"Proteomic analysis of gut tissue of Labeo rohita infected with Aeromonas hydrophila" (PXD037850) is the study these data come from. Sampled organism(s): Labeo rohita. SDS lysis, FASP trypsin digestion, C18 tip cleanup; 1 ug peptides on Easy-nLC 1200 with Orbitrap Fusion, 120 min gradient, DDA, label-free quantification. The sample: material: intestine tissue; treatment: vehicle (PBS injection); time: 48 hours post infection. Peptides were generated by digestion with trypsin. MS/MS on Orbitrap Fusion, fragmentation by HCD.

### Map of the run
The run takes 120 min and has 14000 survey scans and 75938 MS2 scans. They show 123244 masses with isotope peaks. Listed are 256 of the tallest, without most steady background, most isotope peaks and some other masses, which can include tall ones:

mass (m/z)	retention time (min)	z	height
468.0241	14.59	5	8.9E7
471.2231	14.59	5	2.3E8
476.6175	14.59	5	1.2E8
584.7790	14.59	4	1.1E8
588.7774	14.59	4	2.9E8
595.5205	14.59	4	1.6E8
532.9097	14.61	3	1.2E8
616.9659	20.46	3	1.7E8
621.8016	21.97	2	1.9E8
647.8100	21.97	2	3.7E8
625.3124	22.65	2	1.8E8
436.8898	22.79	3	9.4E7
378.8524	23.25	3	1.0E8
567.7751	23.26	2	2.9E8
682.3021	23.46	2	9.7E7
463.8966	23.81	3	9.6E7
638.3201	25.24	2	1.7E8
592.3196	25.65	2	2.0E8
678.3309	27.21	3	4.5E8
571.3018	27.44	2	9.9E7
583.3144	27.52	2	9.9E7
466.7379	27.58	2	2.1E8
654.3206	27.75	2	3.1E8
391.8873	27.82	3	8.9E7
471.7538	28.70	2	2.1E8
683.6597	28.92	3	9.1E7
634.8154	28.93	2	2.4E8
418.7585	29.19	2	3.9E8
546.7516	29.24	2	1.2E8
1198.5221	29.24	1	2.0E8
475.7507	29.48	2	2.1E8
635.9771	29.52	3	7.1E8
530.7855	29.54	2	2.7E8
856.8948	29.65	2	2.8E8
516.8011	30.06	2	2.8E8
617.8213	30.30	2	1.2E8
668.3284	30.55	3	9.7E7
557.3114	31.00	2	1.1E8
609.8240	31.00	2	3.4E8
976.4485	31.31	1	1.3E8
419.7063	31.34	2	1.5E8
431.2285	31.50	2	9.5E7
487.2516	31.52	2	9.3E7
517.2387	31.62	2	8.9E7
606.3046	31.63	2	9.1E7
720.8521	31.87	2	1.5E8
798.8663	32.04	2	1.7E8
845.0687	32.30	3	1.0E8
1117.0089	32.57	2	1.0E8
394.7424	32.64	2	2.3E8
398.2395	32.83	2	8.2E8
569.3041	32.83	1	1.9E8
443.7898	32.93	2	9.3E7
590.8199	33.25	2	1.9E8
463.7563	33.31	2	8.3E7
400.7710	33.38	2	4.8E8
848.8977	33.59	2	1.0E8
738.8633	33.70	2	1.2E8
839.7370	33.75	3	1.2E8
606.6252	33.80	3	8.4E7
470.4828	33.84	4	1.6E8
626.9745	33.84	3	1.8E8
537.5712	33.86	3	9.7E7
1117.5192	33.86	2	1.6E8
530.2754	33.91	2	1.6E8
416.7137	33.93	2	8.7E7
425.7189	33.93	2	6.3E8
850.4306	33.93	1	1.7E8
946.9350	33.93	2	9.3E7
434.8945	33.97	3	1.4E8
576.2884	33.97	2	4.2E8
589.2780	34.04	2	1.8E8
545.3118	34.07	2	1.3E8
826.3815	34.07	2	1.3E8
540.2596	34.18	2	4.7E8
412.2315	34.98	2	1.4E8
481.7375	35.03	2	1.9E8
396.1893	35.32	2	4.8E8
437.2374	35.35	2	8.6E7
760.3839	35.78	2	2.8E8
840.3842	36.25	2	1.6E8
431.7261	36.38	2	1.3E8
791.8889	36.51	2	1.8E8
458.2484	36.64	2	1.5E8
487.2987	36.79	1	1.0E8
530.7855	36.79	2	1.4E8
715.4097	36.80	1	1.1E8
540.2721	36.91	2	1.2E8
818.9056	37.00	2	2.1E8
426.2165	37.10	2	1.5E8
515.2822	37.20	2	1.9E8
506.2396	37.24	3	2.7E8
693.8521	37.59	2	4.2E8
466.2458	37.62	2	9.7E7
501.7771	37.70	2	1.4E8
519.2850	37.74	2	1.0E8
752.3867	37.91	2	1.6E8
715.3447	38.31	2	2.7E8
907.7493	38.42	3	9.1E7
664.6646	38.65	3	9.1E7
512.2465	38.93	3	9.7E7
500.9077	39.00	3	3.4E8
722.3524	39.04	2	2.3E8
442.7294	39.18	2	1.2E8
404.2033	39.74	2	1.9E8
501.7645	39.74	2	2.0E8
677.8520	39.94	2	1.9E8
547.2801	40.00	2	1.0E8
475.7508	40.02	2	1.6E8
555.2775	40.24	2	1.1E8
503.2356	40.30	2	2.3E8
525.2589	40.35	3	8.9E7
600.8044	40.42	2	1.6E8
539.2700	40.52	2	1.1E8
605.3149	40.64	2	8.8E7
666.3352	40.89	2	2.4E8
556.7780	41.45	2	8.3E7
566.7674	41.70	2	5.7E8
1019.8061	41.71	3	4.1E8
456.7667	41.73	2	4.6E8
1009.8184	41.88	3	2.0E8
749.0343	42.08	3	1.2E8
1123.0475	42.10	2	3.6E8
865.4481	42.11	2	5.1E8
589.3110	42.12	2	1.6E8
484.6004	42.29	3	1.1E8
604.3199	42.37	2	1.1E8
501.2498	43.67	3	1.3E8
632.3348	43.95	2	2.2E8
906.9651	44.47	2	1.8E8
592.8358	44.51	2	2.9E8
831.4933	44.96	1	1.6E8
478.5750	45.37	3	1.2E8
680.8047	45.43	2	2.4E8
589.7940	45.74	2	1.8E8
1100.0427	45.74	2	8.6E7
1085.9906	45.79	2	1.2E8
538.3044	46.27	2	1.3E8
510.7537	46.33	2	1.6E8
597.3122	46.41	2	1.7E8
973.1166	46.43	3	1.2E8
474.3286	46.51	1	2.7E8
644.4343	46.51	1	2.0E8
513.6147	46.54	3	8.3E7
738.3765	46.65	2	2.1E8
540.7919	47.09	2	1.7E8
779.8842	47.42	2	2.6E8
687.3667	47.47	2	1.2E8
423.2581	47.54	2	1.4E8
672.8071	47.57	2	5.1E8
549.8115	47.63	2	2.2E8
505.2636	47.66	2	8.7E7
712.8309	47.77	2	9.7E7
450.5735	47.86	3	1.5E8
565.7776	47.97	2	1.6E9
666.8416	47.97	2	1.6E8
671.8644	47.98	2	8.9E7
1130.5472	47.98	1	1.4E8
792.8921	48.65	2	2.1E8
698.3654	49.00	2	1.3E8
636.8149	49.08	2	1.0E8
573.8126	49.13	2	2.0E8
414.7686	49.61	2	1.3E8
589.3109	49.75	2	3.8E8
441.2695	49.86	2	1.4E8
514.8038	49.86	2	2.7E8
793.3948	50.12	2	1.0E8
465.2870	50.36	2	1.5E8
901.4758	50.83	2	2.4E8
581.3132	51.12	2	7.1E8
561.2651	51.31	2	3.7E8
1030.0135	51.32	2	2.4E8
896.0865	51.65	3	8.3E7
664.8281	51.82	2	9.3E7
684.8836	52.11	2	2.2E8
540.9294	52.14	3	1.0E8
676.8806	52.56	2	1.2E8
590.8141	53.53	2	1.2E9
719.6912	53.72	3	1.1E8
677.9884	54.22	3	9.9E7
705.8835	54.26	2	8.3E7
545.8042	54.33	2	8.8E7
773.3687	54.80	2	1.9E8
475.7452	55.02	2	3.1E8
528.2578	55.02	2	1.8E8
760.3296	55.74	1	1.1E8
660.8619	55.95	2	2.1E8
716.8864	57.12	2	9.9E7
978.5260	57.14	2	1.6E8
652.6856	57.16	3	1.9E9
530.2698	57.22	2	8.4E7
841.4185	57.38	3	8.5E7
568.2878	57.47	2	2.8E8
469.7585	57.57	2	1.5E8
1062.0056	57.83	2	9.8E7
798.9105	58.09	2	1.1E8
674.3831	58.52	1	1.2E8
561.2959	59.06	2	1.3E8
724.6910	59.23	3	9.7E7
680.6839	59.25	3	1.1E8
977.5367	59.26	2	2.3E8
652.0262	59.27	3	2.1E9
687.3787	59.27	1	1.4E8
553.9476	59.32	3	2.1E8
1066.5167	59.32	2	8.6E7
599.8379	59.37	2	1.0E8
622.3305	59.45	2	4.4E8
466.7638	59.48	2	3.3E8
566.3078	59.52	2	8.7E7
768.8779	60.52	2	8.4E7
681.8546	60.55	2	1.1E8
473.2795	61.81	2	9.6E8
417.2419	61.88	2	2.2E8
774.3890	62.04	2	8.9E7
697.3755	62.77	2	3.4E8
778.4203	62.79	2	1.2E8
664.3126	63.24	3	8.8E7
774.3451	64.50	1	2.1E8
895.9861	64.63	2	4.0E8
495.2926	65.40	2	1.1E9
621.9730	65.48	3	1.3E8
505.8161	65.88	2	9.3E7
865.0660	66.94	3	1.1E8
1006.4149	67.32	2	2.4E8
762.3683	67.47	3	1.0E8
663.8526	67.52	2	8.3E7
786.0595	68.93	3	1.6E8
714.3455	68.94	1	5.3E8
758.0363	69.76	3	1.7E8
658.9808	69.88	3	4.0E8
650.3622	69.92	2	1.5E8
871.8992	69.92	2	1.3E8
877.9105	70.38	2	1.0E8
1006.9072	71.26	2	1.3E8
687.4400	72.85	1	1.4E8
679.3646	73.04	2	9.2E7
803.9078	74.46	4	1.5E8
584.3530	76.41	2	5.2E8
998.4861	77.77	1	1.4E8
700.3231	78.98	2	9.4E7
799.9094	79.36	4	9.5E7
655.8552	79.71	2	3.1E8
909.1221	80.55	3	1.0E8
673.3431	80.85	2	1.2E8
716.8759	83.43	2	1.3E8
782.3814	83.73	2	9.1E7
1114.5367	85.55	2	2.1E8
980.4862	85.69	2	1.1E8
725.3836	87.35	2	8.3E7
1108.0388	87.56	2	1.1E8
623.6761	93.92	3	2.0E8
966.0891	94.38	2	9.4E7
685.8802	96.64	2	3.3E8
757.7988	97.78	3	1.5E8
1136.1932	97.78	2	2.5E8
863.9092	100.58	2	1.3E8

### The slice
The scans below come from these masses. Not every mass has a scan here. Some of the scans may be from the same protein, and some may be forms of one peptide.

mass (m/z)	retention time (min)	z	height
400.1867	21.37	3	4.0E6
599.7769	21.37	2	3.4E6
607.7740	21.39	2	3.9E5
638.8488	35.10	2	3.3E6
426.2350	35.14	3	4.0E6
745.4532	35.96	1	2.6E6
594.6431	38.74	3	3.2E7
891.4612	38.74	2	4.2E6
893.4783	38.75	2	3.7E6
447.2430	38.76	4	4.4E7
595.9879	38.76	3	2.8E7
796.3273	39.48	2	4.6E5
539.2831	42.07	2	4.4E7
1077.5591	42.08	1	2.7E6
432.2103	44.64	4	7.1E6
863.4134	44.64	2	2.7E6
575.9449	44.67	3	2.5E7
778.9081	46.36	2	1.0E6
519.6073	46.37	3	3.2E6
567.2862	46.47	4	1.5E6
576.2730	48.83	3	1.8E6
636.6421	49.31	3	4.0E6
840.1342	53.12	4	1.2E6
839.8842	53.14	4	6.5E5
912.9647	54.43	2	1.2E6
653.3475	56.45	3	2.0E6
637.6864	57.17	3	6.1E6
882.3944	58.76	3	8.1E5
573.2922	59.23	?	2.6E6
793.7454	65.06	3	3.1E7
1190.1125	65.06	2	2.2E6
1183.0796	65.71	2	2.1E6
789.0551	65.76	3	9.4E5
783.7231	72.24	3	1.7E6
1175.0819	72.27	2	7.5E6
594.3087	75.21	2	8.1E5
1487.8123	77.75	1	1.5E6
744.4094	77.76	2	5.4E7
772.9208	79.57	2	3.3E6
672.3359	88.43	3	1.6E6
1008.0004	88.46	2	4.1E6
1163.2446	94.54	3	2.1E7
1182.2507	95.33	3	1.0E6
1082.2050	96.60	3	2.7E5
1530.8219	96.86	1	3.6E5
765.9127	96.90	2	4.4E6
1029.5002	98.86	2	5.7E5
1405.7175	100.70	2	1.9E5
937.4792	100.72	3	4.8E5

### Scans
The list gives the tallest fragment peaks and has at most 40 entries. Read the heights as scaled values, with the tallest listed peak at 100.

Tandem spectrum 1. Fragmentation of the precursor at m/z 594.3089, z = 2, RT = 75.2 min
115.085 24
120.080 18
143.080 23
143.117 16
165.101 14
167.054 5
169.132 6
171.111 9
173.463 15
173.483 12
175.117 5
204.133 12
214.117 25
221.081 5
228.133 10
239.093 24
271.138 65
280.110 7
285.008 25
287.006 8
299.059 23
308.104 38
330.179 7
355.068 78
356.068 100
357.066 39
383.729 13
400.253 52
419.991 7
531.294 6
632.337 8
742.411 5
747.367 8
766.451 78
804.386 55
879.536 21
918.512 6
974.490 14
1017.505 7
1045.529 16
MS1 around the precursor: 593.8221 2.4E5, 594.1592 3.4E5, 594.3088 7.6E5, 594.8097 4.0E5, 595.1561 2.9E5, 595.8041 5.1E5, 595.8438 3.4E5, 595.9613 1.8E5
Annotation:
ion	m/z
b3	271.14
y8	804.39
y4	400.25
b2	214.12
a1	115.09
b1	143.08
y11	1045.53
y10	974.49
y2	204.13
int(GIG)	228.13
y6	632.34
y7	747.37
y5	531.29
Rank 1: [+43.0058]-VAGIGDTMPVGK 0.85

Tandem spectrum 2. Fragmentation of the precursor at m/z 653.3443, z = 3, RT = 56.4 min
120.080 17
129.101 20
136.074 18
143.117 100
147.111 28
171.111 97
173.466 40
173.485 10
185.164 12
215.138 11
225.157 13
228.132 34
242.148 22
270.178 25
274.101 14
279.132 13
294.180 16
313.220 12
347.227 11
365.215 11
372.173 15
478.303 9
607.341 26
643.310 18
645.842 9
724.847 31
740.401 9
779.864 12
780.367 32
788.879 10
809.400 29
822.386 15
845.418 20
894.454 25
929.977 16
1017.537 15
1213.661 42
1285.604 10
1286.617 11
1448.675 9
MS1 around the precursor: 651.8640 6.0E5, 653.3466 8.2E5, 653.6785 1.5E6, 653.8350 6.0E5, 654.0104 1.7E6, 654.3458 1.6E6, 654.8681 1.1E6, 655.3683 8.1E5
Annotation:
ion	m/z
a2	143.12
b2	171.11
y11	1213.66
b3	228.13
y15++	809.40
y1	147.11
y11++	607.34
y17++	894.45
int(AGI)	242.15
y1-H2O	129.10
y18++	929.98
y9	1017.54
int(GDT)	274.10
int(IT)	215.14
y3	347.23
Rank 1: VAGIGDTMPVGKDQEITVK 0.90

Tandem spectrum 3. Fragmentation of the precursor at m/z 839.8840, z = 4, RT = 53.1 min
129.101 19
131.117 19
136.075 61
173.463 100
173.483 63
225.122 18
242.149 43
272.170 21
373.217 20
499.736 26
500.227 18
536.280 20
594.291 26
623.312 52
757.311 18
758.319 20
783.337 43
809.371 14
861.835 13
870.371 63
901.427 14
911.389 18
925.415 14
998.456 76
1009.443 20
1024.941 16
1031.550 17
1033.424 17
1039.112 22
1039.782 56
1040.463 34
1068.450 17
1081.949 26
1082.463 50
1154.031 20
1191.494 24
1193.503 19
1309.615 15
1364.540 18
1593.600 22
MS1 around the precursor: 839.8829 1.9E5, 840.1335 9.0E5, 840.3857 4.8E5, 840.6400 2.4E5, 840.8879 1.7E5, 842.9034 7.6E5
Annotation:
ion	m/z
b9	998.46
y7	870.37
imm(Y)	136.08
y5	623.31
y6	783.34
b2	242.15
b9++	499.74
y10	1191.49
y2	272.17
y4	536.28
y3	373.22
b2-NH3	225.12
y8	1033.42
b12	1309.62
Rank 1: IQAQDRDGNPVDVQVKDNGN[+0.9840]GTYSC[+57.0215]SYTPR picked at isotope +1 0.45 / IQAQDRDGNPVDVQVKDN[+0.9840]GNGTYSC[+57.0215]SYTPR picked at isotope +1 0.40

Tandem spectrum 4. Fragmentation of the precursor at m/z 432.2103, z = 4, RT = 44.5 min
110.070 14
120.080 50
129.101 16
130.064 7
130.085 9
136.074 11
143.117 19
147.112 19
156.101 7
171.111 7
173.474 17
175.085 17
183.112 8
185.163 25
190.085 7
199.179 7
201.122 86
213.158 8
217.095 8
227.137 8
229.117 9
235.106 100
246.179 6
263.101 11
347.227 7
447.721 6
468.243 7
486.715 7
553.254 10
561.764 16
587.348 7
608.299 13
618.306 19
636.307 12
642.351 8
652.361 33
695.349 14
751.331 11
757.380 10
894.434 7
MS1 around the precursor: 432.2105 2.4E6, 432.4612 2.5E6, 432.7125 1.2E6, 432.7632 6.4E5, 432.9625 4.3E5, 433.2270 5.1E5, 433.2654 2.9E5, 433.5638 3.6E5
Annotation:
ion	m/z
a2	235.11
int(TV)	201.12
imm(F)	120.08
y11++	618.31
y1	147.11
y1-H2O	129.10
y10++	561.76
imm(H)	110.07
b2	263.10
y7	757.38
y10-NH3++	553.25
y1-NH3	130.09
int(DI)	229.12
y6	642.35
int(TV-H2O)	183.11
y3	347.23
y8	894.43
y8++	447.72
y2	246.18
Rank 1: DFDIINNHDGTHTVK 0.99

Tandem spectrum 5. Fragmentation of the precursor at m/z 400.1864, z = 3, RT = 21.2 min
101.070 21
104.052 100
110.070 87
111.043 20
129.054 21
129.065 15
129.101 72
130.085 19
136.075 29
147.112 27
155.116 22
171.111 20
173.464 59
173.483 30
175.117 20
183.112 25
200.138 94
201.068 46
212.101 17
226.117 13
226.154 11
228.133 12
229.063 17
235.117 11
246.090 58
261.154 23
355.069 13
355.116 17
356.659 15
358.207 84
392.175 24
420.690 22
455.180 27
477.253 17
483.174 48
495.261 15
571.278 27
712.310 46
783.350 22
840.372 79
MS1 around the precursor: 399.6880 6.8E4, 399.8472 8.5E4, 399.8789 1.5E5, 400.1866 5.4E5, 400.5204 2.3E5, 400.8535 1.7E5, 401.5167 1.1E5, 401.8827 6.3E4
Annotation:
ion	m/z
imm(M)	104.05
int(NI-CO)	200.14
imm(H)	110.07
y3	358.21
y8	840.37
y1-H2O	129.10
b2	246.09
y6	712.31
y1	147.11
y7++	392.18
y2	261.15
y7	783.35
y8++	420.69
int(GA-CO)	101.07
int(IG)	171.11
y1-NH3	130.09
y4-H2O	477.25
int(GC[+57.0215]H)	355.12
int(PN)	212.10
b2-NH3	229.06
y4	495.26
y6++	356.66
int(GA)	129.07
int(NI)	228.13
int(HP)	235.12
Rank 1: MNIGAGC[+57.0215]HPNK 0.99

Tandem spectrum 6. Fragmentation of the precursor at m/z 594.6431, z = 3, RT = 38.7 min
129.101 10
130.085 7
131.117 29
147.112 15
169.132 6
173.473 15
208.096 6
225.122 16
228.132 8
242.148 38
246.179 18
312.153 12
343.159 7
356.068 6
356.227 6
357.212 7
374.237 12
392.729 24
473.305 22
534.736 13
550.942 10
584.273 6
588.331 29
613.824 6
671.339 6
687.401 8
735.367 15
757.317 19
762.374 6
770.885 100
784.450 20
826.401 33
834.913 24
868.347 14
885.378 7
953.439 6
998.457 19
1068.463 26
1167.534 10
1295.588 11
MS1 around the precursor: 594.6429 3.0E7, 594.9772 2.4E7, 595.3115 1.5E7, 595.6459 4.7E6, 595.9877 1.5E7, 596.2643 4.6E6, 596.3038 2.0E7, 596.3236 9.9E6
Annotation:
ion	m/z
y14++	770.89
b2	242.15
y15-NH3++	826.40
y5	588.33
y15++	834.91
y7++	392.73
y4	473.31
y7	784.45
b9	998.46
y2	246.18
b2-NH3	225.12
y1	147.11
y13++	735.37
y3	374.24
int(PVD)	312.15
y1-H2O	129.10
int(VQ)	228.13
y6	687.40
y1-NH3	130.09
y3-NH3	357.21
int(DVQ)	343.16
y14-NH3++	762.37
y11++	613.82
y12++	671.34
y3-H2O	356.23
Rank 1: IQAQDRDGNPVDVQVK 0.99

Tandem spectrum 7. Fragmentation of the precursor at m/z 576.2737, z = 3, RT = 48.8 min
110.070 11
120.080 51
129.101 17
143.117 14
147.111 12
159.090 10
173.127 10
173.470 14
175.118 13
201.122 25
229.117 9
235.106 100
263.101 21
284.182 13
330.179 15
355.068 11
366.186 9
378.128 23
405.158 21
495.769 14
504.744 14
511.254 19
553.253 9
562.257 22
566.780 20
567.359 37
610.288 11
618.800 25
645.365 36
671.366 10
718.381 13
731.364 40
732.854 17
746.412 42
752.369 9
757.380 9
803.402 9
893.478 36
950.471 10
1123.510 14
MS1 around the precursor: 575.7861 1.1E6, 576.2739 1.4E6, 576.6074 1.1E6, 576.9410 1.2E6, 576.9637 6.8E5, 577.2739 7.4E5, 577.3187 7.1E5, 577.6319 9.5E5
Compared with scan 4, this peptide measures about 0.99 Da heavier. Recurring here: that scan's b2, y1 and y7. Shifted by that mass, divided by the ion's charge: that scan's y10++ to 562.26, y11++ to 618.80.
Annotation:
ion	m/z
a2	235.11
imm(F)	120.08
int(TV)	201.12
y11++	618.80
b3	378.13
y10++	562.26
b2	263.10
y13++	732.85
y1-H2O	129.10
y9++	504.74
y10	1123.51
y1	147.11
imm(H)	110.07
y11-NH3++	610.29
int(TV-CO)	173.13
int(DI)	229.12
y7	757.38
y10-H2O++	553.25
Rank 1: DFDIIN[+0.9840]NHDGTHTVK 0.90 / DFDIINN[+0.9840]HDGTHTVK 0.10

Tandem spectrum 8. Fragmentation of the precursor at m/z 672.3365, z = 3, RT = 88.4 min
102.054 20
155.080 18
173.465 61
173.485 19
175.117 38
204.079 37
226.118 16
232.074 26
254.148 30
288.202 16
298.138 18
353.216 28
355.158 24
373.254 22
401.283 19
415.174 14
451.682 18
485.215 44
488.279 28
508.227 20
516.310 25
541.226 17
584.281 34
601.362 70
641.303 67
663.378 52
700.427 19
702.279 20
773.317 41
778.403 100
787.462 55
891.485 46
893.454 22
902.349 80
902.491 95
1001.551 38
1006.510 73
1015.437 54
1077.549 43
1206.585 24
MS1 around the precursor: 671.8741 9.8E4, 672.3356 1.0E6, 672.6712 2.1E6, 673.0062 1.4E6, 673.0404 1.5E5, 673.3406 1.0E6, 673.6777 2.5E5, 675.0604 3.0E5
Annotation:
ion	m/z
y6	778.40
y8	1006.51
b7	641.30
y5	663.38
y7	891.49
b5	485.22
y9	1077.55
y1	175.12
a2	204.08
b6	584.28
int(PGV)	254.15
int(PGVV)	353.22
b2	232.07
y4	516.31
int(GPAE)	355.16
y10	1206.59
imm(E)	102.05
y3	401.28
int(PAE)	298.14
int(PG)	155.08
int(APG)	226.12
y2	288.20
Rank 1: C[+57.0215]APGVVGPAEADIDFDIIR 0.99

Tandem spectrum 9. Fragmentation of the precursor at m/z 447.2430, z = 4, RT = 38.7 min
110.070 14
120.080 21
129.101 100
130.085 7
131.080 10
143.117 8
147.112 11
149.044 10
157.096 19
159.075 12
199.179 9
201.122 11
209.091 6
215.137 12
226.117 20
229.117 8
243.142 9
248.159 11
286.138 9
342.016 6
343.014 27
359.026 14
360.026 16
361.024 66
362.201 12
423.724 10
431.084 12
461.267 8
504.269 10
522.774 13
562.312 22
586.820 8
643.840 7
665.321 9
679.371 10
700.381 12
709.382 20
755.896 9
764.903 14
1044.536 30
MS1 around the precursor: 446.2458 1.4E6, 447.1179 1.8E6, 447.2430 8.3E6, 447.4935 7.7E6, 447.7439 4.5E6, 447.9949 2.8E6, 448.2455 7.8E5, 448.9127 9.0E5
Annotation:
ion	m/z
y1-H2O	129.10
y9	1044.54
y5	562.31
imm(F)	120.08
y6	709.38
imm(H)	110.07
y13++	764.90
y9++	522.77
y3	362.20
b2	159.08
y12++	700.38
y1	147.11
y2	248.16
a2	131.08
y7++	423.72
y13-H2O++	755.90
int(GVE)	286.14
y4	461.27
y10++	586.82
y11++	643.84
y1-NH3	130.09
Rank 1: TGVELNKPTHFTVNTK 0.99

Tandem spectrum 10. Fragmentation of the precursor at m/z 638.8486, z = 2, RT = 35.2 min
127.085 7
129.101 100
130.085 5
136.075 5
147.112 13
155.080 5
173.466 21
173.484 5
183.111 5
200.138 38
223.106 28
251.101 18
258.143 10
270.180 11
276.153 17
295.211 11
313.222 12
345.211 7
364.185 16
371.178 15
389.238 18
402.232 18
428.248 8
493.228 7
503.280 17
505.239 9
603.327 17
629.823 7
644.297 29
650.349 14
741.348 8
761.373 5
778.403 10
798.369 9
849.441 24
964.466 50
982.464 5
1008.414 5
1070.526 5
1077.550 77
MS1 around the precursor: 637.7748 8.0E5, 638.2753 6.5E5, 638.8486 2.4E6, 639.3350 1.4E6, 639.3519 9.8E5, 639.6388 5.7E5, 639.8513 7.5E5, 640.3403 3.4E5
Annotation:
ion	m/z
y1-H2O	129.10
y10	1077.55
y9	964.47
b2	200.14
y8	849.44
y4	402.23
y11++	603.33
y5	503.28
y6	650.35
y1	147.11
b3	313.22
b3-H2O	295.21
y7	778.40
b4	428.25
y3	345.21
int(GP-CO)	127.09
y7-NH3	761.37
int(GP)	155.08
y1-NH3	130.09
b2-NH3	183.11
Rank 1: AKLDAQFTGPTK 0.99

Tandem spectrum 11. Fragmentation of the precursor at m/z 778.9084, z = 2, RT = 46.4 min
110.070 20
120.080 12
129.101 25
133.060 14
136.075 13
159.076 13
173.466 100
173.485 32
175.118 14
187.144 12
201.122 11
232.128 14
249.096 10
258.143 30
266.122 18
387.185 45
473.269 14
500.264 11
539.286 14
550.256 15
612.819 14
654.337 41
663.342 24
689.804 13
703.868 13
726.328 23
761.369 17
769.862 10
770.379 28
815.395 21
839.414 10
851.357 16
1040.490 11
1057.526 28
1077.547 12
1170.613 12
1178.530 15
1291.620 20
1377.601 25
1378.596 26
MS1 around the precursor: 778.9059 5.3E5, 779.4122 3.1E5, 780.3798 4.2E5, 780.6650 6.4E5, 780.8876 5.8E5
Against scan 9, the neutral mass is about 229.14 Da lighter. Shared peaks include that scan's b2. Shifted by that mass: scan 9's y3 to 133.06 (y1 here), y4 to 232.13 (y2 here), y9 to 815.40 (y7 here).
Annotation:
ion	m/z
b4	387.19
b12-H2O++	654.34
b3	258.14
precursor-NH3++	770.38
y9	1057.53
b12++	663.34
y7	815.40
imm(H)	110.07
b11++	612.82
b10++	539.29
y1	133.06
y2	232.13
b2	159.08
b13-H2O++	703.87
b10	1077.55
y10	1170.61
imm(F)	120.08
int(TV)	201.12
b5	500.26
Rank 1: TGVELNKPTHFTVN 0.99

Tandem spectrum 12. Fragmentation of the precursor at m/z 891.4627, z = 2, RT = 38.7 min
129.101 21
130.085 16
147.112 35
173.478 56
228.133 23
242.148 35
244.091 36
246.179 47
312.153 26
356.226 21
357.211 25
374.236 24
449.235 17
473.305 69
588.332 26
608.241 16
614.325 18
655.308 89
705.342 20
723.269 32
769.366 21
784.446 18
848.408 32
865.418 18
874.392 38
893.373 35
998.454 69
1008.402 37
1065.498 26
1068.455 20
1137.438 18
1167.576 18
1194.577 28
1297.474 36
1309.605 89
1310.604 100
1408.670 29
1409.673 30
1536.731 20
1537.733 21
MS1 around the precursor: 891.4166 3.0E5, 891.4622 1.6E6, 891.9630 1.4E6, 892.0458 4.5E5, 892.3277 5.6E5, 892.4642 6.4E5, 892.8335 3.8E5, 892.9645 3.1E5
The same neutral mass as scan 6, in a different charge state and at about the same time. Recurring here: scan 6's b2, b9, y1, y2, y3, y4, y5 and y7.
Annotation:
ion	m/z
b12 isotope	1310.60
b12	1309.61
b12++	655.31
b9	998.45
y4	473.31
y2	246.18
b2	242.15
y1	147.11
b13 isotope	1409.67
b13	1408.67
b11	1194.58
y5	588.33
int(PVD)	312.15
y3-NH3	357.21
y3	374.24
int(VQ)	228.13
y1-H2O	129.10
b14 isotope	1537.73
y3-H2O	356.23
b14	1536.73
y7	784.45
y1-NH3	130.09
Rank 1: IQAQDRDGNPVDVQVK 0.90
Apparently also in the isolation window: DQNEC[+57.0215]EDGLDDC[+57.0215]ASR (2+, m/z 892.33): b2 244.09, y5 608.24, y6 723.27, y8 893.37, y9 1008.40, y10 1137.44, y11 1297.47

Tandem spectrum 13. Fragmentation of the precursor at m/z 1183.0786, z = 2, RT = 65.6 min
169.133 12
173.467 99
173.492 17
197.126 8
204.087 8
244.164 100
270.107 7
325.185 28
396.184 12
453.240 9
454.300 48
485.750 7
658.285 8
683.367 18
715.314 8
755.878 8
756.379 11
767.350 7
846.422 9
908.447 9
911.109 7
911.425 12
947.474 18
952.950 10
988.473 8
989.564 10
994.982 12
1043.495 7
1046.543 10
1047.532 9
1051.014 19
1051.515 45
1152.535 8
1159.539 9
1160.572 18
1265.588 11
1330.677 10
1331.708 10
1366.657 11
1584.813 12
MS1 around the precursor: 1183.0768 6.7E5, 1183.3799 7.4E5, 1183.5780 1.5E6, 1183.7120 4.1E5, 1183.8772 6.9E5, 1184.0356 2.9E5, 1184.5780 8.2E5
Annotation:
ion	m/z
y2	244.16
y4	454.30
y20++ isotope	1051.52
int(PVQ)	325.19
y20++	1051.01
y7	683.37
y9	947.47
y11	1160.57
y10	1046.54
y18++	952.95
y13	1330.68
y8	846.42
int(PVQQ)	453.24
int(GDP)	270.11
Rank 1: YTPVQQGNM[+15.9949]GLNVTYGGDPIPK 0.90

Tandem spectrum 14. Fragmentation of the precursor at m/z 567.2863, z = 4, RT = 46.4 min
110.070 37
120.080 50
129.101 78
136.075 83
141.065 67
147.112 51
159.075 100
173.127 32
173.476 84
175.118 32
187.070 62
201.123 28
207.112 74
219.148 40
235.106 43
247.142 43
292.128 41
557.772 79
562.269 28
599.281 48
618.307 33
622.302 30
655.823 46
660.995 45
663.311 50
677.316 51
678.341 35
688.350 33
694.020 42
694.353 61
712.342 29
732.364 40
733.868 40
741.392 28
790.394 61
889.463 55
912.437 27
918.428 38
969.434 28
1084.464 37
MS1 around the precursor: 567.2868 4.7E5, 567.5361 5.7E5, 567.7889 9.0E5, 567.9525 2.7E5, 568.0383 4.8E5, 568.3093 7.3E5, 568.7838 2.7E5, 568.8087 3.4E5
Annotation:
ion	m/z
a2	159.08
y1-H2O	129.10
b2	187.07
y18+++ isotope	694.35
y1	147.11
imm(F)	120.08
y17+++	661.00
y18+++	694.02
y13++	732.36
b8	918.43
imm(H)	110.07
y11++	618.31
Rank 1: GEVVRDFDIINNHDGTHTVK 0.90

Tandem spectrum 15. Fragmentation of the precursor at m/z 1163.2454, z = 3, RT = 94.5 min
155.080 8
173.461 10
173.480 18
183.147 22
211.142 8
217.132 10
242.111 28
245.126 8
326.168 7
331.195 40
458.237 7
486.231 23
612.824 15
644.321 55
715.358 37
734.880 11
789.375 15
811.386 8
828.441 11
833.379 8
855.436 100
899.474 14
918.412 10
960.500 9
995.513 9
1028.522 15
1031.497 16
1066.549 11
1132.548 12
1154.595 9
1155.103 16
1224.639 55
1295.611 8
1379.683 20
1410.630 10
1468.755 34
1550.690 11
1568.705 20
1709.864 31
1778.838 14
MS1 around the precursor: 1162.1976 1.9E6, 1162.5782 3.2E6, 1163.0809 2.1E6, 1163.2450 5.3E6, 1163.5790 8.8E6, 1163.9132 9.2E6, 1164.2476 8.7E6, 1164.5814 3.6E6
Annotation:
ion	m/z
y17++	855.44
y12	1224.64
y6	644.32
y3	331.20
y7	715.36
y14	1468.76
y17	1709.86
int(PGS)	242.11
int(PGSPF)	486.23
int(PI-CO)	183.15
b14	1568.71
b9	1031.50
y10	1028.52
b7	789.38
y12++	612.82
y9	899.47
b16	1778.84
b10	1132.55
y14++	734.88
b14-H2O	1550.69
y8	828.44
int(PF-CO)	217.13
b8	918.41
b12	1410.63
y19++	960.50
int(PI)	211.14
int(PF)	245.13
b15++	833.38
b11	1295.61
int(GP)	155.08
int(PVE)	326.17
Rank 1: DKGPYEVELTYDGTPIPGSPFPVEAIAPTDPSK 0.99

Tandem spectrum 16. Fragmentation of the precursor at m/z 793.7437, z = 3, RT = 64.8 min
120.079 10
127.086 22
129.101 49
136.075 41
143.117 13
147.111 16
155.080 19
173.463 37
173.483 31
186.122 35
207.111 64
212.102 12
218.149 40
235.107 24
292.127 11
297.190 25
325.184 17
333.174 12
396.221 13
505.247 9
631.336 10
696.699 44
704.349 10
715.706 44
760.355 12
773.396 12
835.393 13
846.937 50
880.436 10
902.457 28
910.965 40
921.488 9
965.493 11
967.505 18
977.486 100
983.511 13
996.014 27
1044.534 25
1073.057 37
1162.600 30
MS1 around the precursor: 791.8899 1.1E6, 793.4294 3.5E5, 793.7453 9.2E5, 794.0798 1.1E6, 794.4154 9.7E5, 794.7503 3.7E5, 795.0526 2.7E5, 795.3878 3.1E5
Annotation:
ion	m/z
y9	977.49
a2	207.11
y17++	846.94
y1-H2O	129.10
y22+++	715.71
y21+++	696.70
imm(Y)	136.08
y18++	910.97
y2	218.15
y22++	1073.06
int(GK)	186.12
y11	1162.60
y18-NH3++	902.46
y20++	996.01
int(KPA)	297.19
y21++	1044.53
b2	235.11
int(GP-CO)	127.09
int(GP)	155.08
y19++	967.51
int(GPGL)	325.18
y1	147.11
int(PGLQ)	396.22
int(GPG)	212.10
y3	333.17
b3	292.13
b20-H2O++	965.49
y12++	631.34
imm(F)	120.08
y8	880.44
Rank 1: AYGPGLQSSGLSVGKPAEFTVDAK 0.99

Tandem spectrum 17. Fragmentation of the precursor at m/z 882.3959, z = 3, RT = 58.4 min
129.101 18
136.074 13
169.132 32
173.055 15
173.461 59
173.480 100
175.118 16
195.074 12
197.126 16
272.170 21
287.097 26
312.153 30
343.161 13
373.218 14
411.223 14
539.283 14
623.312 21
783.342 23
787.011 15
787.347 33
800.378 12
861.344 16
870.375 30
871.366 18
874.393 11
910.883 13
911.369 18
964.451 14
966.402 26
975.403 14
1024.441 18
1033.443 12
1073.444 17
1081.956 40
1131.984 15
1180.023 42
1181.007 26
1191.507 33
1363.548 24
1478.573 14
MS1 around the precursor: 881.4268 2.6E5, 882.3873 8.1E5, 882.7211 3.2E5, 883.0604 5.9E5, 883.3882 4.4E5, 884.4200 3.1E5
Annotation:
ion	m/z
y10	1191.51
y7	870.38
int(PVD)	312.15
b3	287.10
y12	1363.55
y6	783.34
y2	272.17
y5	623.31
y1	175.12
b2	173.06
y3	373.22
int(PVDVQ)	539.28
int(PVDV)	411.22
imm(Y)	136.07
int(DVQ)	343.16
y8	1033.44
Rank 1: DGNPVDVQVKDNGN[+0.9840]GTYSC[+57.0215]SYTPR picked at isotope +1 0.70 / DGNPVDVQVKDN[+0.9840]GNGTYSC[+57.0215]SYTPR picked at isotope +1 0.10 / DGNPVDVQVKDNGNGTYSC[+57.0215]SYTPR picked at isotope +2 0.05

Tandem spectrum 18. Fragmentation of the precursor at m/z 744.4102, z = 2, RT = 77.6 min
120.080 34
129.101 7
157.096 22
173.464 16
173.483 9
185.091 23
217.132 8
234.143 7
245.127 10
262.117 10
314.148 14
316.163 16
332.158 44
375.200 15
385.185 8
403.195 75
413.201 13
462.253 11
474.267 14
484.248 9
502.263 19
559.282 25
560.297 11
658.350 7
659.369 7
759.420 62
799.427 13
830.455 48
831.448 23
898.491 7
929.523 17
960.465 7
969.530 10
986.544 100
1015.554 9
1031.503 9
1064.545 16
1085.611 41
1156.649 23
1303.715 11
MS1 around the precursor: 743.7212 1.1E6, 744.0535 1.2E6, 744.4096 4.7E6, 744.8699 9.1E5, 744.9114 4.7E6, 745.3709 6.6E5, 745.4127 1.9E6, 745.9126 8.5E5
Annotation:
ion	m/z
y10	986.54
b4	403.20
y7	759.42
y8	830.46
b3	332.16
y11	1085.61
imm(F)	120.08
b6	559.28
b2	185.09
y12	1156.65
a2	157.10
b5	502.26
y9	929.52
int(PFA)	316.16
a4	375.20
a5	474.27
b3-H2O	314.15
int(PSLD)	413.20
y4	462.25
y13	1303.72
int(PF)	245.13
b5-H2O	484.25
int(PF-CO)	217.13
b4-H2O	385.19
b7	658.35
y1-H2O	129.10
y2	234.14
Rank 1: SPFAVGVAPSLDLSK 0.99

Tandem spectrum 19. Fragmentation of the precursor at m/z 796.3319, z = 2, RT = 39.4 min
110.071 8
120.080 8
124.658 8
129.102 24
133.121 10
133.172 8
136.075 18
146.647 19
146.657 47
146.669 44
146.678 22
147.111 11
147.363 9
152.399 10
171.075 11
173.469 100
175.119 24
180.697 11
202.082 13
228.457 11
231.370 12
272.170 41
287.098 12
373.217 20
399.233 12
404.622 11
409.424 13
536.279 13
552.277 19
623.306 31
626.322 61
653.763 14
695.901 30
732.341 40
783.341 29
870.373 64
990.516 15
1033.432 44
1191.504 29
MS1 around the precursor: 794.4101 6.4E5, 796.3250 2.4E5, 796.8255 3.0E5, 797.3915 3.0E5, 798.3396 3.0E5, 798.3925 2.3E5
Annotation:
ion	m/z
y7	870.37
y8	1033.43
y2	272.17
y5	623.31
y10	1191.50
y6	783.34
y1	175.12
y3	373.22
imm(Y)	136.08
y4	536.28
a2	202.08
b3	287.10
Rank 1: DNGNGTYSC[+57.0215]SYTPR 0.90

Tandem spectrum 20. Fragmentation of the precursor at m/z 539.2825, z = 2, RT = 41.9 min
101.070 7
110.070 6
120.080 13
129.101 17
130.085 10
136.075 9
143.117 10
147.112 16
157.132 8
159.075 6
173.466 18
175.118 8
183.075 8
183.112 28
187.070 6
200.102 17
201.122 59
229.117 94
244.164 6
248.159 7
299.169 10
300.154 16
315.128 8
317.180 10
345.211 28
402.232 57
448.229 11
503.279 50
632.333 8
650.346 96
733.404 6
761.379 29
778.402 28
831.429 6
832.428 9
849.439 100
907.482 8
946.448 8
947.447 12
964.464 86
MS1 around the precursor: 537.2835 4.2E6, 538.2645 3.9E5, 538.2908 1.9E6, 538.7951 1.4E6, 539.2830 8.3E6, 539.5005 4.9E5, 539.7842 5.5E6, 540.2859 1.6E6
Against scan 10, this peptide measures about 199.13 Da lighter. Recurring here: that scan's y1, y3, y4, y5, y6, y7, y8 and y9. Shifted by that mass: scan 10's b4 to 229.12 (b2 here).
Annotation:
ion	m/z
y8	849.44
y6	650.35
b2	229.12
y9	964.46
a2	201.12
y4	402.23
y5	503.28
y7-NH3	761.38
y3	345.21
y7	778.40
int(AQ)	200.10
y1-H2O	129.10
b3	300.15
y1	147.11
imm(F)	120.08
y9-NH3	947.45
y1-NH3	130.09
int(DAQ)	315.13
y9-H2O	946.45
y6-H2O	632.33
imm(Q)	101.07
y2	248.16
int(DA)	187.07
int(TG)	159.08
y8-H2O	831.43
Rank 1: LDAQFTGPTK 0.99

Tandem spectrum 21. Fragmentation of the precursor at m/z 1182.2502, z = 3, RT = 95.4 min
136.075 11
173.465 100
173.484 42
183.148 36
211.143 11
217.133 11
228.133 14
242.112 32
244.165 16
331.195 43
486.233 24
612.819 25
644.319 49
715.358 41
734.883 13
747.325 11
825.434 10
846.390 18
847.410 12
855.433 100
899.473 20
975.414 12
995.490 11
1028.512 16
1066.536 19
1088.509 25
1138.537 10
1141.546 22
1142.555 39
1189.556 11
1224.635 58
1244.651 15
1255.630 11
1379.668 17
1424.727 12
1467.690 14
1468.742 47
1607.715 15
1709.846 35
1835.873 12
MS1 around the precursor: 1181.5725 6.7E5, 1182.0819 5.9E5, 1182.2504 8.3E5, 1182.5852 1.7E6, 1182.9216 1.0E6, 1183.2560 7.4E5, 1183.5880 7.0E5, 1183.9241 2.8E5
Annotation:
ion	m/z
y17++	855.43
y12	1224.64
y6	644.32
y14	1468.74
y3	331.20
y7	715.36
int(PI-CO)	183.15
y17	1709.85
int(PGS)	242.11
b9	1088.51
y12++	612.82
int(PGSPF)	486.23
y9	899.47
b7	846.39
y10	1028.51
b14-H2O	1607.72
y14++	734.88
b8	975.41
b16	1835.87
b10	1189.56
int(PI)	211.14
b6	747.33
imm(Y)	136.08
Rank 1: DKGPYE[+57.0215]VELTYDGTPIPGSPFPVEAIAPTDPSK 0.10 / D[+57.0215]KGPYEVELTYDGTPIPGSPFPVEAIAPTDPSK 0.10 / DK[+57.0215]GPYEVELTYDGTPIPGSPFPVEAIAPTDPSK 0.05

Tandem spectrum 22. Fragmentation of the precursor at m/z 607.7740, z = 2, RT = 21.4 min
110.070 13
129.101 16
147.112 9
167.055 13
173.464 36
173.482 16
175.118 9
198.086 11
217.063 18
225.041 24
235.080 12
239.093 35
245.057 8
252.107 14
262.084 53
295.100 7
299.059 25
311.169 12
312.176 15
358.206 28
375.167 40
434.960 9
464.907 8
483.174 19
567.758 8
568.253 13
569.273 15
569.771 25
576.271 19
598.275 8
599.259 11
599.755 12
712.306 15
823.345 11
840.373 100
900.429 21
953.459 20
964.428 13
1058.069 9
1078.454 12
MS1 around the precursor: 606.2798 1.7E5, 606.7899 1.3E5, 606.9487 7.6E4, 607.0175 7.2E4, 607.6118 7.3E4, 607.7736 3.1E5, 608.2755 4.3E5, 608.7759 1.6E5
Against scan 5, the neutral mass is about 16.00 Da heavier. Shared peaks include that scan's y1, y3 and y8. Moved by the same mass: scan 5's b2 to 262.08.
Annotation:
ion	m/z
y8	840.37
b2	262.08
b3	375.17
y3	358.21
y9	953.46
y1-H2O	129.10
imm(H)	110.07
b3-CH4SO	311.17
precursor-NH3++ isotope	599.76
precursor-NH3++	599.26
y8-NH3	823.35
b2-CH4SO	198.09
y1	147.11
b2-NH3	245.06
Rank 1: M[+15.9949]NIGAGC[+57.0215]HPNK 0.99

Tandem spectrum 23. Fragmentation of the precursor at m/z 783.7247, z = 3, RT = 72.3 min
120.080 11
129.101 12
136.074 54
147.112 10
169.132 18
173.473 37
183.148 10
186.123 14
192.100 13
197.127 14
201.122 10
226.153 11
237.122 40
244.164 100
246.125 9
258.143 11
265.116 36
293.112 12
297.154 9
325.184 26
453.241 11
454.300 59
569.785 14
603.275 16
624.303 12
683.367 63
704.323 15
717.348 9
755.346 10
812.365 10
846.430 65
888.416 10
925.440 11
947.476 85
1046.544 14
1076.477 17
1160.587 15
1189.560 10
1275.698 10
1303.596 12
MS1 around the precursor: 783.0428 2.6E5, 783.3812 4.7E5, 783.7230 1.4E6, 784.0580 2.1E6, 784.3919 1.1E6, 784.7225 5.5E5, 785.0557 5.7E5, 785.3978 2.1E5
Relative to scan 13, this peptide measures about 15.99 Da lighter. Recurring here: scan 13's y2, y4, y7, y8, y9, y10 and y11.
Annotation:
ion	m/z
y2	244.16
y9	947.48
y8	846.43
y7	683.37
y4	454.30
imm(Y)	136.07
a2	237.12
b2	265.12
int(PVQ)	325.18
int(PV-CO)	169.13
b10	1076.48
y11	1160.59
int(PV)	197.13
y10	1046.54
y1-H2O	129.10
b12	1303.60
int(PVQQGN)	624.30
int(PVQQ)	453.24
y2-H2O	226.15
y1	147.11
b8	888.42
int(VT)	201.12
b11	1189.56
b6	717.35
Rank 1: YTPVQQGNMGLNVTYGGDPIPK 0.99

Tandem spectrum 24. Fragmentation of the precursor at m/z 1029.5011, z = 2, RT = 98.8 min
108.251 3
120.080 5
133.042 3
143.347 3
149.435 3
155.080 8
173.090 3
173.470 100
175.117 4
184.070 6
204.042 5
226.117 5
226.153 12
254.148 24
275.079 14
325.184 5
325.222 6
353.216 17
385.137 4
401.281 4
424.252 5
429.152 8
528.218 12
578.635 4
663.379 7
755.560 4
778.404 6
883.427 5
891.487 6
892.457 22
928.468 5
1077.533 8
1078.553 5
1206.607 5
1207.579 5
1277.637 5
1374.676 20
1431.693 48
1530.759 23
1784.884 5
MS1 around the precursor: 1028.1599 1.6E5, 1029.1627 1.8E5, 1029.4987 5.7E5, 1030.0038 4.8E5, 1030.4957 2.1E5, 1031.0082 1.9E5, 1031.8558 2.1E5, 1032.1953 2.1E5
Relative to scan 8, the neutral mass is about 43.00 Da heavier. Shared peaks include scan 8's y1, y3, y5, y6, y7 and y10. Moved by the same mass: scan 8's b2 to 275.08, b5 to 528.22.
Annotation:
ion	m/z
y13	1431.69
int(PGV)	254.15
y14	1530.76
y17++	892.46
y12	1374.68
int(PGVV)	353.22
b2	275.08
b5	528.22
int(PG)	155.08
b4	429.15
y5	663.38
y7	891.49
y6	778.40
b1	204.04
imm(F)	120.08
int(APGV)	325.18
y11	1277.64
int(APG)	226.12
y10	1206.61
y3	401.28
y1	175.12
imm(C(cam))	133.04
Rank 1: [+43.0058]-C[+57.0215]APGVVGPAEADIDFDIIR 0.90

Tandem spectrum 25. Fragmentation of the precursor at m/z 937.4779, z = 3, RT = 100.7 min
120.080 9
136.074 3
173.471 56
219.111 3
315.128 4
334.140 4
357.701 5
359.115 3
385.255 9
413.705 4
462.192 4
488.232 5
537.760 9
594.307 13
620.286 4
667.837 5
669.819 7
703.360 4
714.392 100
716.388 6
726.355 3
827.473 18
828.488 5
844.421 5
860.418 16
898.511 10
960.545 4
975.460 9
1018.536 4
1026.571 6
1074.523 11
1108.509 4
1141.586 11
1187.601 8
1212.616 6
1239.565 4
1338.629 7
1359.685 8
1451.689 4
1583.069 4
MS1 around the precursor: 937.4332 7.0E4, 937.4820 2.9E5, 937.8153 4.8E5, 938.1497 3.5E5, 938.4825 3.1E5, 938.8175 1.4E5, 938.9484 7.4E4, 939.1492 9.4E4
Annotation:
ion	m/z
y6	714.39
y7	827.47
y10	1141.59
y8	898.51
imm(F)	120.08
y3	385.26
y12	1359.69
b13	1338.63
y9	1026.57
y11	1212.62
y6++	357.70
b11	1108.51
b12	1239.57
int(FADQ)	462.19
b14	1451.69
int(ADQ)	315.13
int(FA)	219.11
imm(Y)	136.07
Rank 1: YTPPGAGSYTIMVLFADQAIPMTPIR 0.90

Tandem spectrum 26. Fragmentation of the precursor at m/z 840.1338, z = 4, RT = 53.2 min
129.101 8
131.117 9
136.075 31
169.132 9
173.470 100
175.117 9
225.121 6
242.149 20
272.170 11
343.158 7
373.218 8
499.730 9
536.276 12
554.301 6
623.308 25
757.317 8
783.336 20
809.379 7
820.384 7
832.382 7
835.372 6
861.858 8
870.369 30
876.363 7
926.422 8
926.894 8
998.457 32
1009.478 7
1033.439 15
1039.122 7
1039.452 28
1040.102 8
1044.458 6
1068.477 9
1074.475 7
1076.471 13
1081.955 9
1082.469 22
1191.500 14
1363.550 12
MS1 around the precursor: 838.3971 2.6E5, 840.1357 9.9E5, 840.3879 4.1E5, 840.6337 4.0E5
Annotation:
ion	m/z
b9	998.46
imm(Y)	136.08
y7	870.37
y5	623.31
b2	242.15
y6	783.34
y8	1033.44
y10	1191.50
y4	536.28
y12	1363.55
y2	272.17
b9++	499.73
y1	175.12
y3	373.22
b20-NH3++	1074.48
int(DVQ)	343.16
b7-H2O	809.38
precursor-NH3++++	835.37
b2-NH3	225.12
Rank 1: IQAQDRDGNPVDVQVKDNGN[+0.9840]GTYSC[+57.0215]SYTPR picked at isotope +2 0.80 / IQAQDRDGNPVDVQVKDN[+0.9840]GNGTYSC[+57.0215]SYTPR picked at isotope +2 0.10

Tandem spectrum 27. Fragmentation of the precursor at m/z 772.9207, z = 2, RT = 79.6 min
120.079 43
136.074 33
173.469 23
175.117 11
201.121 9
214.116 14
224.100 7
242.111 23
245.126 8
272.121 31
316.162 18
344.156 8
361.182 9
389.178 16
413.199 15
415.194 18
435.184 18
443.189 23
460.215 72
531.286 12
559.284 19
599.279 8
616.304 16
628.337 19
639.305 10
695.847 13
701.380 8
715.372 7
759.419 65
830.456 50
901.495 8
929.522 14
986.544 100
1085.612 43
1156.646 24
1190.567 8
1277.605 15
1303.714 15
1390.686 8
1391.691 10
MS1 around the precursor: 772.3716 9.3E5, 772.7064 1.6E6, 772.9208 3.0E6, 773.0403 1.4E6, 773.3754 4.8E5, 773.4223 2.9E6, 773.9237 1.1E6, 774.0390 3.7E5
Compared with scan 18, this peptide measures about 57.02 Da heavier. Shared peaks include scan 18's y7, y8, y9, y10, y11, y12 and y13. Moved by the same mass: that scan's b2 to 242.11, b3 to 389.18, b4 to 460.22, b5 to 559.28, b6 to 616.30.
Annotation:
ion	m/z
y10	986.54
b4	460.22
y7	759.42
y8	830.46
imm(F)	120.08
y11	1085.61
y12	1156.65
b2	242.11
b5	559.28
int(PFA)	316.16
b6	616.30
b3	389.18
y13	1303.71
int(PSLD)	413.20
a2	214.12
y9	929.52
a5	531.29
int(SL)	201.12
a3	361.18
int(PF)	245.13
b7	715.37
b2-H2O	224.10
Rank 1: [+57.0215]-SPFAVGVAPSLDLSK 0.70

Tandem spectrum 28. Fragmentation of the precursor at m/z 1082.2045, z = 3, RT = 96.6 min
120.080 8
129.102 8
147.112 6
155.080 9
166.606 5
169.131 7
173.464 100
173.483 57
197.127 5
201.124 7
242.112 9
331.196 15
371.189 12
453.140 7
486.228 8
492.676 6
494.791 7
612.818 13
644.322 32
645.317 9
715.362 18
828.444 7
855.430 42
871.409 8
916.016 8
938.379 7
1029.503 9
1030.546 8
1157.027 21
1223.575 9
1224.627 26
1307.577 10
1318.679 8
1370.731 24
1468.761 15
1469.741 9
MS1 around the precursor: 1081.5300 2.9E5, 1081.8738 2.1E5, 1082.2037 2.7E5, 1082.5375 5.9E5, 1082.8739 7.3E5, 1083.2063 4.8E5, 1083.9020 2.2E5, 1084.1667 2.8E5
Relative to scan 15, the neutral mass is about 243.12 Da lighter. The peaks in common include scan 15's y3, y6, y7, y8, y12, y12++, y14 and y17++.
Annotation:
ion	m/z
y17++	855.43
y6	644.32
y12	1224.63
y7	715.36
y3	331.20
y14	1468.76
y12++	612.82
b12-H2O	1307.58
int(PGS)	242.11
b2	155.08
int(PGSPF)	486.23
y21-H2O++	1030.55
imm(F)	120.08
y1-H2O	129.10
b8-H2O	871.41
y8	828.44
y1	147.11
Rank 1: GPYEVELTYDGTPIPGSPFPVEAIAPTDPSK 0.90

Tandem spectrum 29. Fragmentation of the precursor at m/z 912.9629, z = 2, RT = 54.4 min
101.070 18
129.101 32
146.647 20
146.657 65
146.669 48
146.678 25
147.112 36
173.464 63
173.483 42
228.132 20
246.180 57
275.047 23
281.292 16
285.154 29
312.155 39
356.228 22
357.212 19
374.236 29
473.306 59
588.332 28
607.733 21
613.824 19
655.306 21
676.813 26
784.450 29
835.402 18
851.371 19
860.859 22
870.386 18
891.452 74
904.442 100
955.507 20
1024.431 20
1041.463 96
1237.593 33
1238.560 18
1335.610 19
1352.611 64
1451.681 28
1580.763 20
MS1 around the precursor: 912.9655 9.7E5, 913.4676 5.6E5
Compared with scan 12, the neutral mass is about 43.00 Da heavier. Recurring here: that scan's y1, y2, y3, y4, y5 and y7. Shifted by that mass, divided by the ion's charge: that scan's b2 to 285.15, b9 to 1041.46, b11 to 1237.59, b12 to 1352.61, b12++ to 676.81.
Annotation:
ion	m/z
precursor-NH3++	904.44
b9	1041.46
b12	1352.61
y4	473.31
y2	246.18
int(PVD)	312.16
y1	147.11
b11	1237.59
a1	129.10
y3	374.24
b2	285.15
y7	784.45
y5	588.33
b13	1451.68
b12++	676.81
y3-H2O	356.23
int(VQ)	228.13
b9-NH3	1024.43
y9	955.51
y3-NH3	357.21
y11++	613.82
imm(Q)	101.07
Rank 1: [+43.0058]-IQAQDRDGNPVDVQVK 0.85

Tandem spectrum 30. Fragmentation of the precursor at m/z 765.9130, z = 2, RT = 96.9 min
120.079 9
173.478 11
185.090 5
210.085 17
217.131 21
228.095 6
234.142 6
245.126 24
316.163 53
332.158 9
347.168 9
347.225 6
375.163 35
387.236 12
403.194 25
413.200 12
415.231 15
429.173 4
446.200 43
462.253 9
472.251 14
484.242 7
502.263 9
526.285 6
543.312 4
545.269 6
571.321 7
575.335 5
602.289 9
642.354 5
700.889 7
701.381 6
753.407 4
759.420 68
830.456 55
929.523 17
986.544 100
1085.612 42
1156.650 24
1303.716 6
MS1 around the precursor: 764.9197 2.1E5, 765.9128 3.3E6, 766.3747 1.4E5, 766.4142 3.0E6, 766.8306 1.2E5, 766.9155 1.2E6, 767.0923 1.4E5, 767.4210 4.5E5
Relative to scan 18, the neutral mass is about 43.01 Da heavier. Recurring here: that scan's y4, y7, y8, y9, y10, y11, y12 and y13. Shifted by that mass: that scan's b2 to 228.10, b3 to 375.16, b4 to 446.20, b5 to 545.27, b6 to 602.29.
Annotation:
ion	m/z
y10	986.54
y7	759.42
y8	830.46
int(PFA)	316.16
b4	446.20
y11	1085.61
b3	375.16
int(PF)	245.13
y12	1156.65
int(PF-CO)	217.13
b2-H2O	210.09
y9	929.52
int(PFAV)	415.23
int(PFAVG)	472.25
int(PSLD)	413.20
y4	462.25
a3	347.17
imm(F)	120.08
b6	602.29
y14++	700.89
int(PFAVGV)	571.32
y3	347.23
b5	545.27
int(PSLDL)	526.29
y13	1303.72
b2	228.10
y2	234.14
y5	575.34
int(PS)	185.09
y11++	543.31
Rank 1: [+43.0058]-SPFAVGVAPSLDLSK 0.90

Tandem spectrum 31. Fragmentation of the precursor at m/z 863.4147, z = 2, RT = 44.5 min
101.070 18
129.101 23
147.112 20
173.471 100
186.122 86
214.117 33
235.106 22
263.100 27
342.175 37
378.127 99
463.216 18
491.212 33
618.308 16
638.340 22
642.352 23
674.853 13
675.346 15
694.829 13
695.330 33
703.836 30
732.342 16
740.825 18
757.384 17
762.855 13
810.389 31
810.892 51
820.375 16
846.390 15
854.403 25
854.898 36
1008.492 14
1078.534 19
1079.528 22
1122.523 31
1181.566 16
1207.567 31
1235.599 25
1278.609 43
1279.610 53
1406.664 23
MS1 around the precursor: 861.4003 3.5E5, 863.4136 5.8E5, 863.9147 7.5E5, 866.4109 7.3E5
Same neutral mass as scan 4, in a different charge state and at about the same time. Shared peaks include that scan's b2, y1, y6, y7 and y11++.
Annotation:
ion	m/z
b3	378.13
int(INN)	342.18
precursor-NH3++	854.90
b4	491.21
y10	1122.52
b2	263.10
precursor-H2O++	854.40
y11	1235.60
y6	642.35
y1-H2O	129.10
a2	235.11
y1	147.11
b13++	740.83
a4	463.22
y7	757.38
y11++	618.31
y9	1008.49
y12++	674.85
Rank 1: DFDIINNHDGTHTVK 0.99

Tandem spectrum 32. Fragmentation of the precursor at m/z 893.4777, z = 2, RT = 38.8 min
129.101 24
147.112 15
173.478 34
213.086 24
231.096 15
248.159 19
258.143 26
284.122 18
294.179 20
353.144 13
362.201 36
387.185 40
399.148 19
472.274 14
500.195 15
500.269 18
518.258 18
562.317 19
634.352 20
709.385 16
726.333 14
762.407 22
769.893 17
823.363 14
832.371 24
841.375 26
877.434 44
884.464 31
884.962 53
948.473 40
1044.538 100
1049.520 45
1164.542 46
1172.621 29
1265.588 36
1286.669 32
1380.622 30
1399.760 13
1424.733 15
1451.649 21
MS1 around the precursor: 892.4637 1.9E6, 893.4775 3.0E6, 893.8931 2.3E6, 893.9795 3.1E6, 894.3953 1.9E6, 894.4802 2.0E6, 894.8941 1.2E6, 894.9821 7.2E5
The same neutral mass as scan 9, in a different charge state and at about the same time. Shared peaks include scan 9's y1, y2, y3, y5, y6 and y9.
Annotation:
ion	m/z
y9	1044.54
precursor-NH3++	884.96
b4	387.19
y3	362.20
y11	1286.67
precursor-H2O++	884.46
b3	258.14
y1-H2O	129.10
y5	562.32
y2	248.16
b5	500.27
b14++	769.89
y6	709.39
y1	147.11
b13	1424.73
a5	472.27
y12	1399.76
Rank 1: TGVELNKPTHFTVNTK 0.99

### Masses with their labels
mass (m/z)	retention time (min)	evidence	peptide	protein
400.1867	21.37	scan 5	MNIGAGC[+57.0215]HPNK	Filamin-A-like isoform X2 (A0A498MUQ8)
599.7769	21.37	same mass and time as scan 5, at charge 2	MNIGAGC[+57.0215]HPNK	Filamin-A-like isoform X2 (A0A498MUQ8)
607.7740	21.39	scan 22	M[+15.9949]NIGAGC[+57.0215]HPNK	Filamin-A-like isoform X2 (A0A498MUQ8)
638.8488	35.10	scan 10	AKLDAQFTGPTK	Filamin-A-like isoform X2 (A0A498MUQ8)
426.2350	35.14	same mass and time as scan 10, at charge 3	AKLDAQFTGPTK	Filamin-A-like isoform X2 (A0A498MUQ8)
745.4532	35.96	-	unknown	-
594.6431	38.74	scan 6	IQAQDRDGNPVDVQVK	Filamin-A-like isoform X2 (A0A498MUQ8)
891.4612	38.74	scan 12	IQAQDRDGNPVDVQVK	Filamin-A-like isoform X2 (A0A498MUQ8)
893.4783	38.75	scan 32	TGVELNKPTHFTVNTK	Filamin-A-like isoform X2 (A0A498MUQ8)
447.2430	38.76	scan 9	TGVELNKPTHFTVNTK	Filamin-A-like isoform X2 (A0A498MUQ8)
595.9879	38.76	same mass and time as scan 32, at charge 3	TGVELNKPTHFTVNTK	Filamin-A-like isoform X2 (A0A498MUQ8)
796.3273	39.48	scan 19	DNGNGTYSC[+57.0215]SYTPR	Filamin-A-like isoform X2 (A0A498MUQ8)
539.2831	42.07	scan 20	LDAQFTGPTK	Filamin-A-like isoform X2 (A0A498MUQ8)
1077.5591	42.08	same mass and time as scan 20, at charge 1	LDAQFTGPTK	Filamin-A-like isoform X2 (A0A498MUQ8)
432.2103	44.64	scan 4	DFDIINNHDGTHTVK	Filamin-A-like isoform X2 (A0A498MUQ8)
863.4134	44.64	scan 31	DFDIINNHDGTHTVK	Filamin-A-like isoform X2 (A0A498MUQ8)
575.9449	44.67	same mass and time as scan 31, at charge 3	DFDIINNHDGTHTVK	Filamin-A-like isoform X2 (A0A498MUQ8)
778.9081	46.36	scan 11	TGVELNKPTHFTVN	Filamin-A-like isoform X2 (A0A498MUQ8)
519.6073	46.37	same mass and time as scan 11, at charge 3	TGVELNKPTHFTVN	Filamin-A-like isoform X2 (A0A498MUQ8)
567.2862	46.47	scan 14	GEVVRDFDIINNHDGTHTVK	Filamin-A-like isoform X2 (A0A498MUQ8)
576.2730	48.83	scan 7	DFDIIN[+0.9840]NHDGTHTVK (site uncertain)	Filamin-A-like isoform X2 (A0A498MUQ8)
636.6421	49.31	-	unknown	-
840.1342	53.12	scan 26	IQAQDRDGNPVDVQVKDNGN[+0.9840]GTYSC[+57.0215]SYTPR picked at isotope +2 (uncertain)	Filamin-A-like isoform X2 (A0A498MUQ8)
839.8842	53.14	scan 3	IQAQDRDGNPVDVQVKDNGN[+0.9840]GTYSC[+57.0215]SYTPR picked at isotope +1 (uncertain)	Filamin-A-like isoform X2 (A0A498MUQ8)
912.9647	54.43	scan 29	[+43.0058]-IQAQDRDGNPVDVQVK	Filamin-A-like isoform X2 (A0A498MUQ8)
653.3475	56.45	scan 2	VAGIGDTMPVGKDQEITVK	Filamin-A-like isoform X2 (A0A498MUQ8)
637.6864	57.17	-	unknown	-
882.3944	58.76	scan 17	DGNPVDVQVKDNGN[+0.9840]GTYSC[+57.0215]SYTPR picked at isotope +1 (uncertain)	Filamin-A-like isoform X2 (A0A498MUQ8)
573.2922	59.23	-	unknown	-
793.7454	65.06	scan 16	AYGPGLQSSGLSVGKPAEFTVDAK	Filamin-A-like isoform X2 (A0A498MUQ8)
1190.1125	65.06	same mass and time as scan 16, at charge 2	AYGPGLQSSGLSVGKPAEFTVDAK	Filamin-A-like isoform X2 (A0A498MUQ8)
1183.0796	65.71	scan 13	YTPVQQGNM[+15.9949]GLNVTYGGDPIPK	Filamin-A-like isoform X2 (A0A498MUQ8)
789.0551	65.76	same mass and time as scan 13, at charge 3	YTPVQQGNM[+15.9949]GLNVTYGGDPIPK	Filamin-A-like isoform X2 (A0A498MUQ8)
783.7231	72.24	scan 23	YTPVQQGNMGLNVTYGGDPIPK	Filamin-A-like isoform X2 (A0A498MUQ8)
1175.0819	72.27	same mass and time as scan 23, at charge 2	YTPVQQGNMGLNVTYGGDPIPK	Filamin-A-like isoform X2 (A0A498MUQ8)
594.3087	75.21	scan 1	[+43.0058]-VAGIGDTMPVGK	Filamin-A-like isoform X2 (A0A498MUQ8)
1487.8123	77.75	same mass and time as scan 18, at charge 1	SPFAVGVAPSLDLSK	Filamin-A-like isoform X2 (A0A498MUQ8)
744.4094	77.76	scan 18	SPFAVGVAPSLDLSK	Filamin-A-like isoform X2 (A0A498MUQ8)
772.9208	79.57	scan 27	[+57.0215]-SPFAVGVAPSLDLSK (uncertain)	Filamin-A-like isoform X2 (A0A498MUQ8), if the peptide is right
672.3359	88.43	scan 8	C[+57.0215]APGVVGPAEADIDFDIIR	Filamin-A-like isoform X2 (A0A498MUQ8)
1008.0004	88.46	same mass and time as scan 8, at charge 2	C[+57.0215]APGVVGPAEADIDFDIIR	Filamin-A-like isoform X2 (A0A498MUQ8)
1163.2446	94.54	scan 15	DKGPYEVELTYDGTPIPGSPFPVEAIAPTDPSK	Filamin-A-like isoform X2 (A0A498MUQ8)
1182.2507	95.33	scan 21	DKGPYE[+57.0215]VELTYDGTPIPGSPFPVEAIAPTDPSK (only a guess)	Filamin-A-like isoform X2 (A0A498MUQ8), if the peptide is right
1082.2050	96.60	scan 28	GPYEVELTYDGTPIPGSPFPVEAIAPTDPSK	Filamin-A-like isoform X2 (A0A498MUQ8)
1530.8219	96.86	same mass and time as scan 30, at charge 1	[+43.0058]-SPFAVGVAPSLDLSK	Filamin-A-like isoform X2 (A0A498MUQ8)
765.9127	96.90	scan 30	[+43.0058]-SPFAVGVAPSLDLSK	Filamin-A-like isoform X2 (A0A498MUQ8)
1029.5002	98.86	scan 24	[+43.0058]-C[+57.0215]APGVVGPAEADIDFDIIR	Filamin-A-like isoform X2 (A0A498MUQ8)
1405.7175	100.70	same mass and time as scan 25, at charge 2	YTPPGAGSYTIMVLFADQAIPMTPIR	Filamin-A-like isoform X2 (A0A498MUQ8)
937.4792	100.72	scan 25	YTPPGAGSYTIMVLFADQAIPMTPIR	Filamin-A-like isoform X2 (A0A498MUQ8)

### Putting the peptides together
- Scans 1, 2, 3, 4, 5, 6, 7, 8, 9, 10, 11, 12, 13, 14, 15, 16, 17, 18, 19, 20, 22, 23, 24, 25, 26, 28, 29, 30, 31 and 32: 20 peptides of Filamin-A-like isoform X2 (ROHU_022969, A0A498MUQ8). These scans cover residues 653-676, 685-714, 737-747, 786-804, 814-839, 861-876, 881-949, 952-970 and 1013-1045 of its 2487 residues. Scans 21 and 27 may belong here too.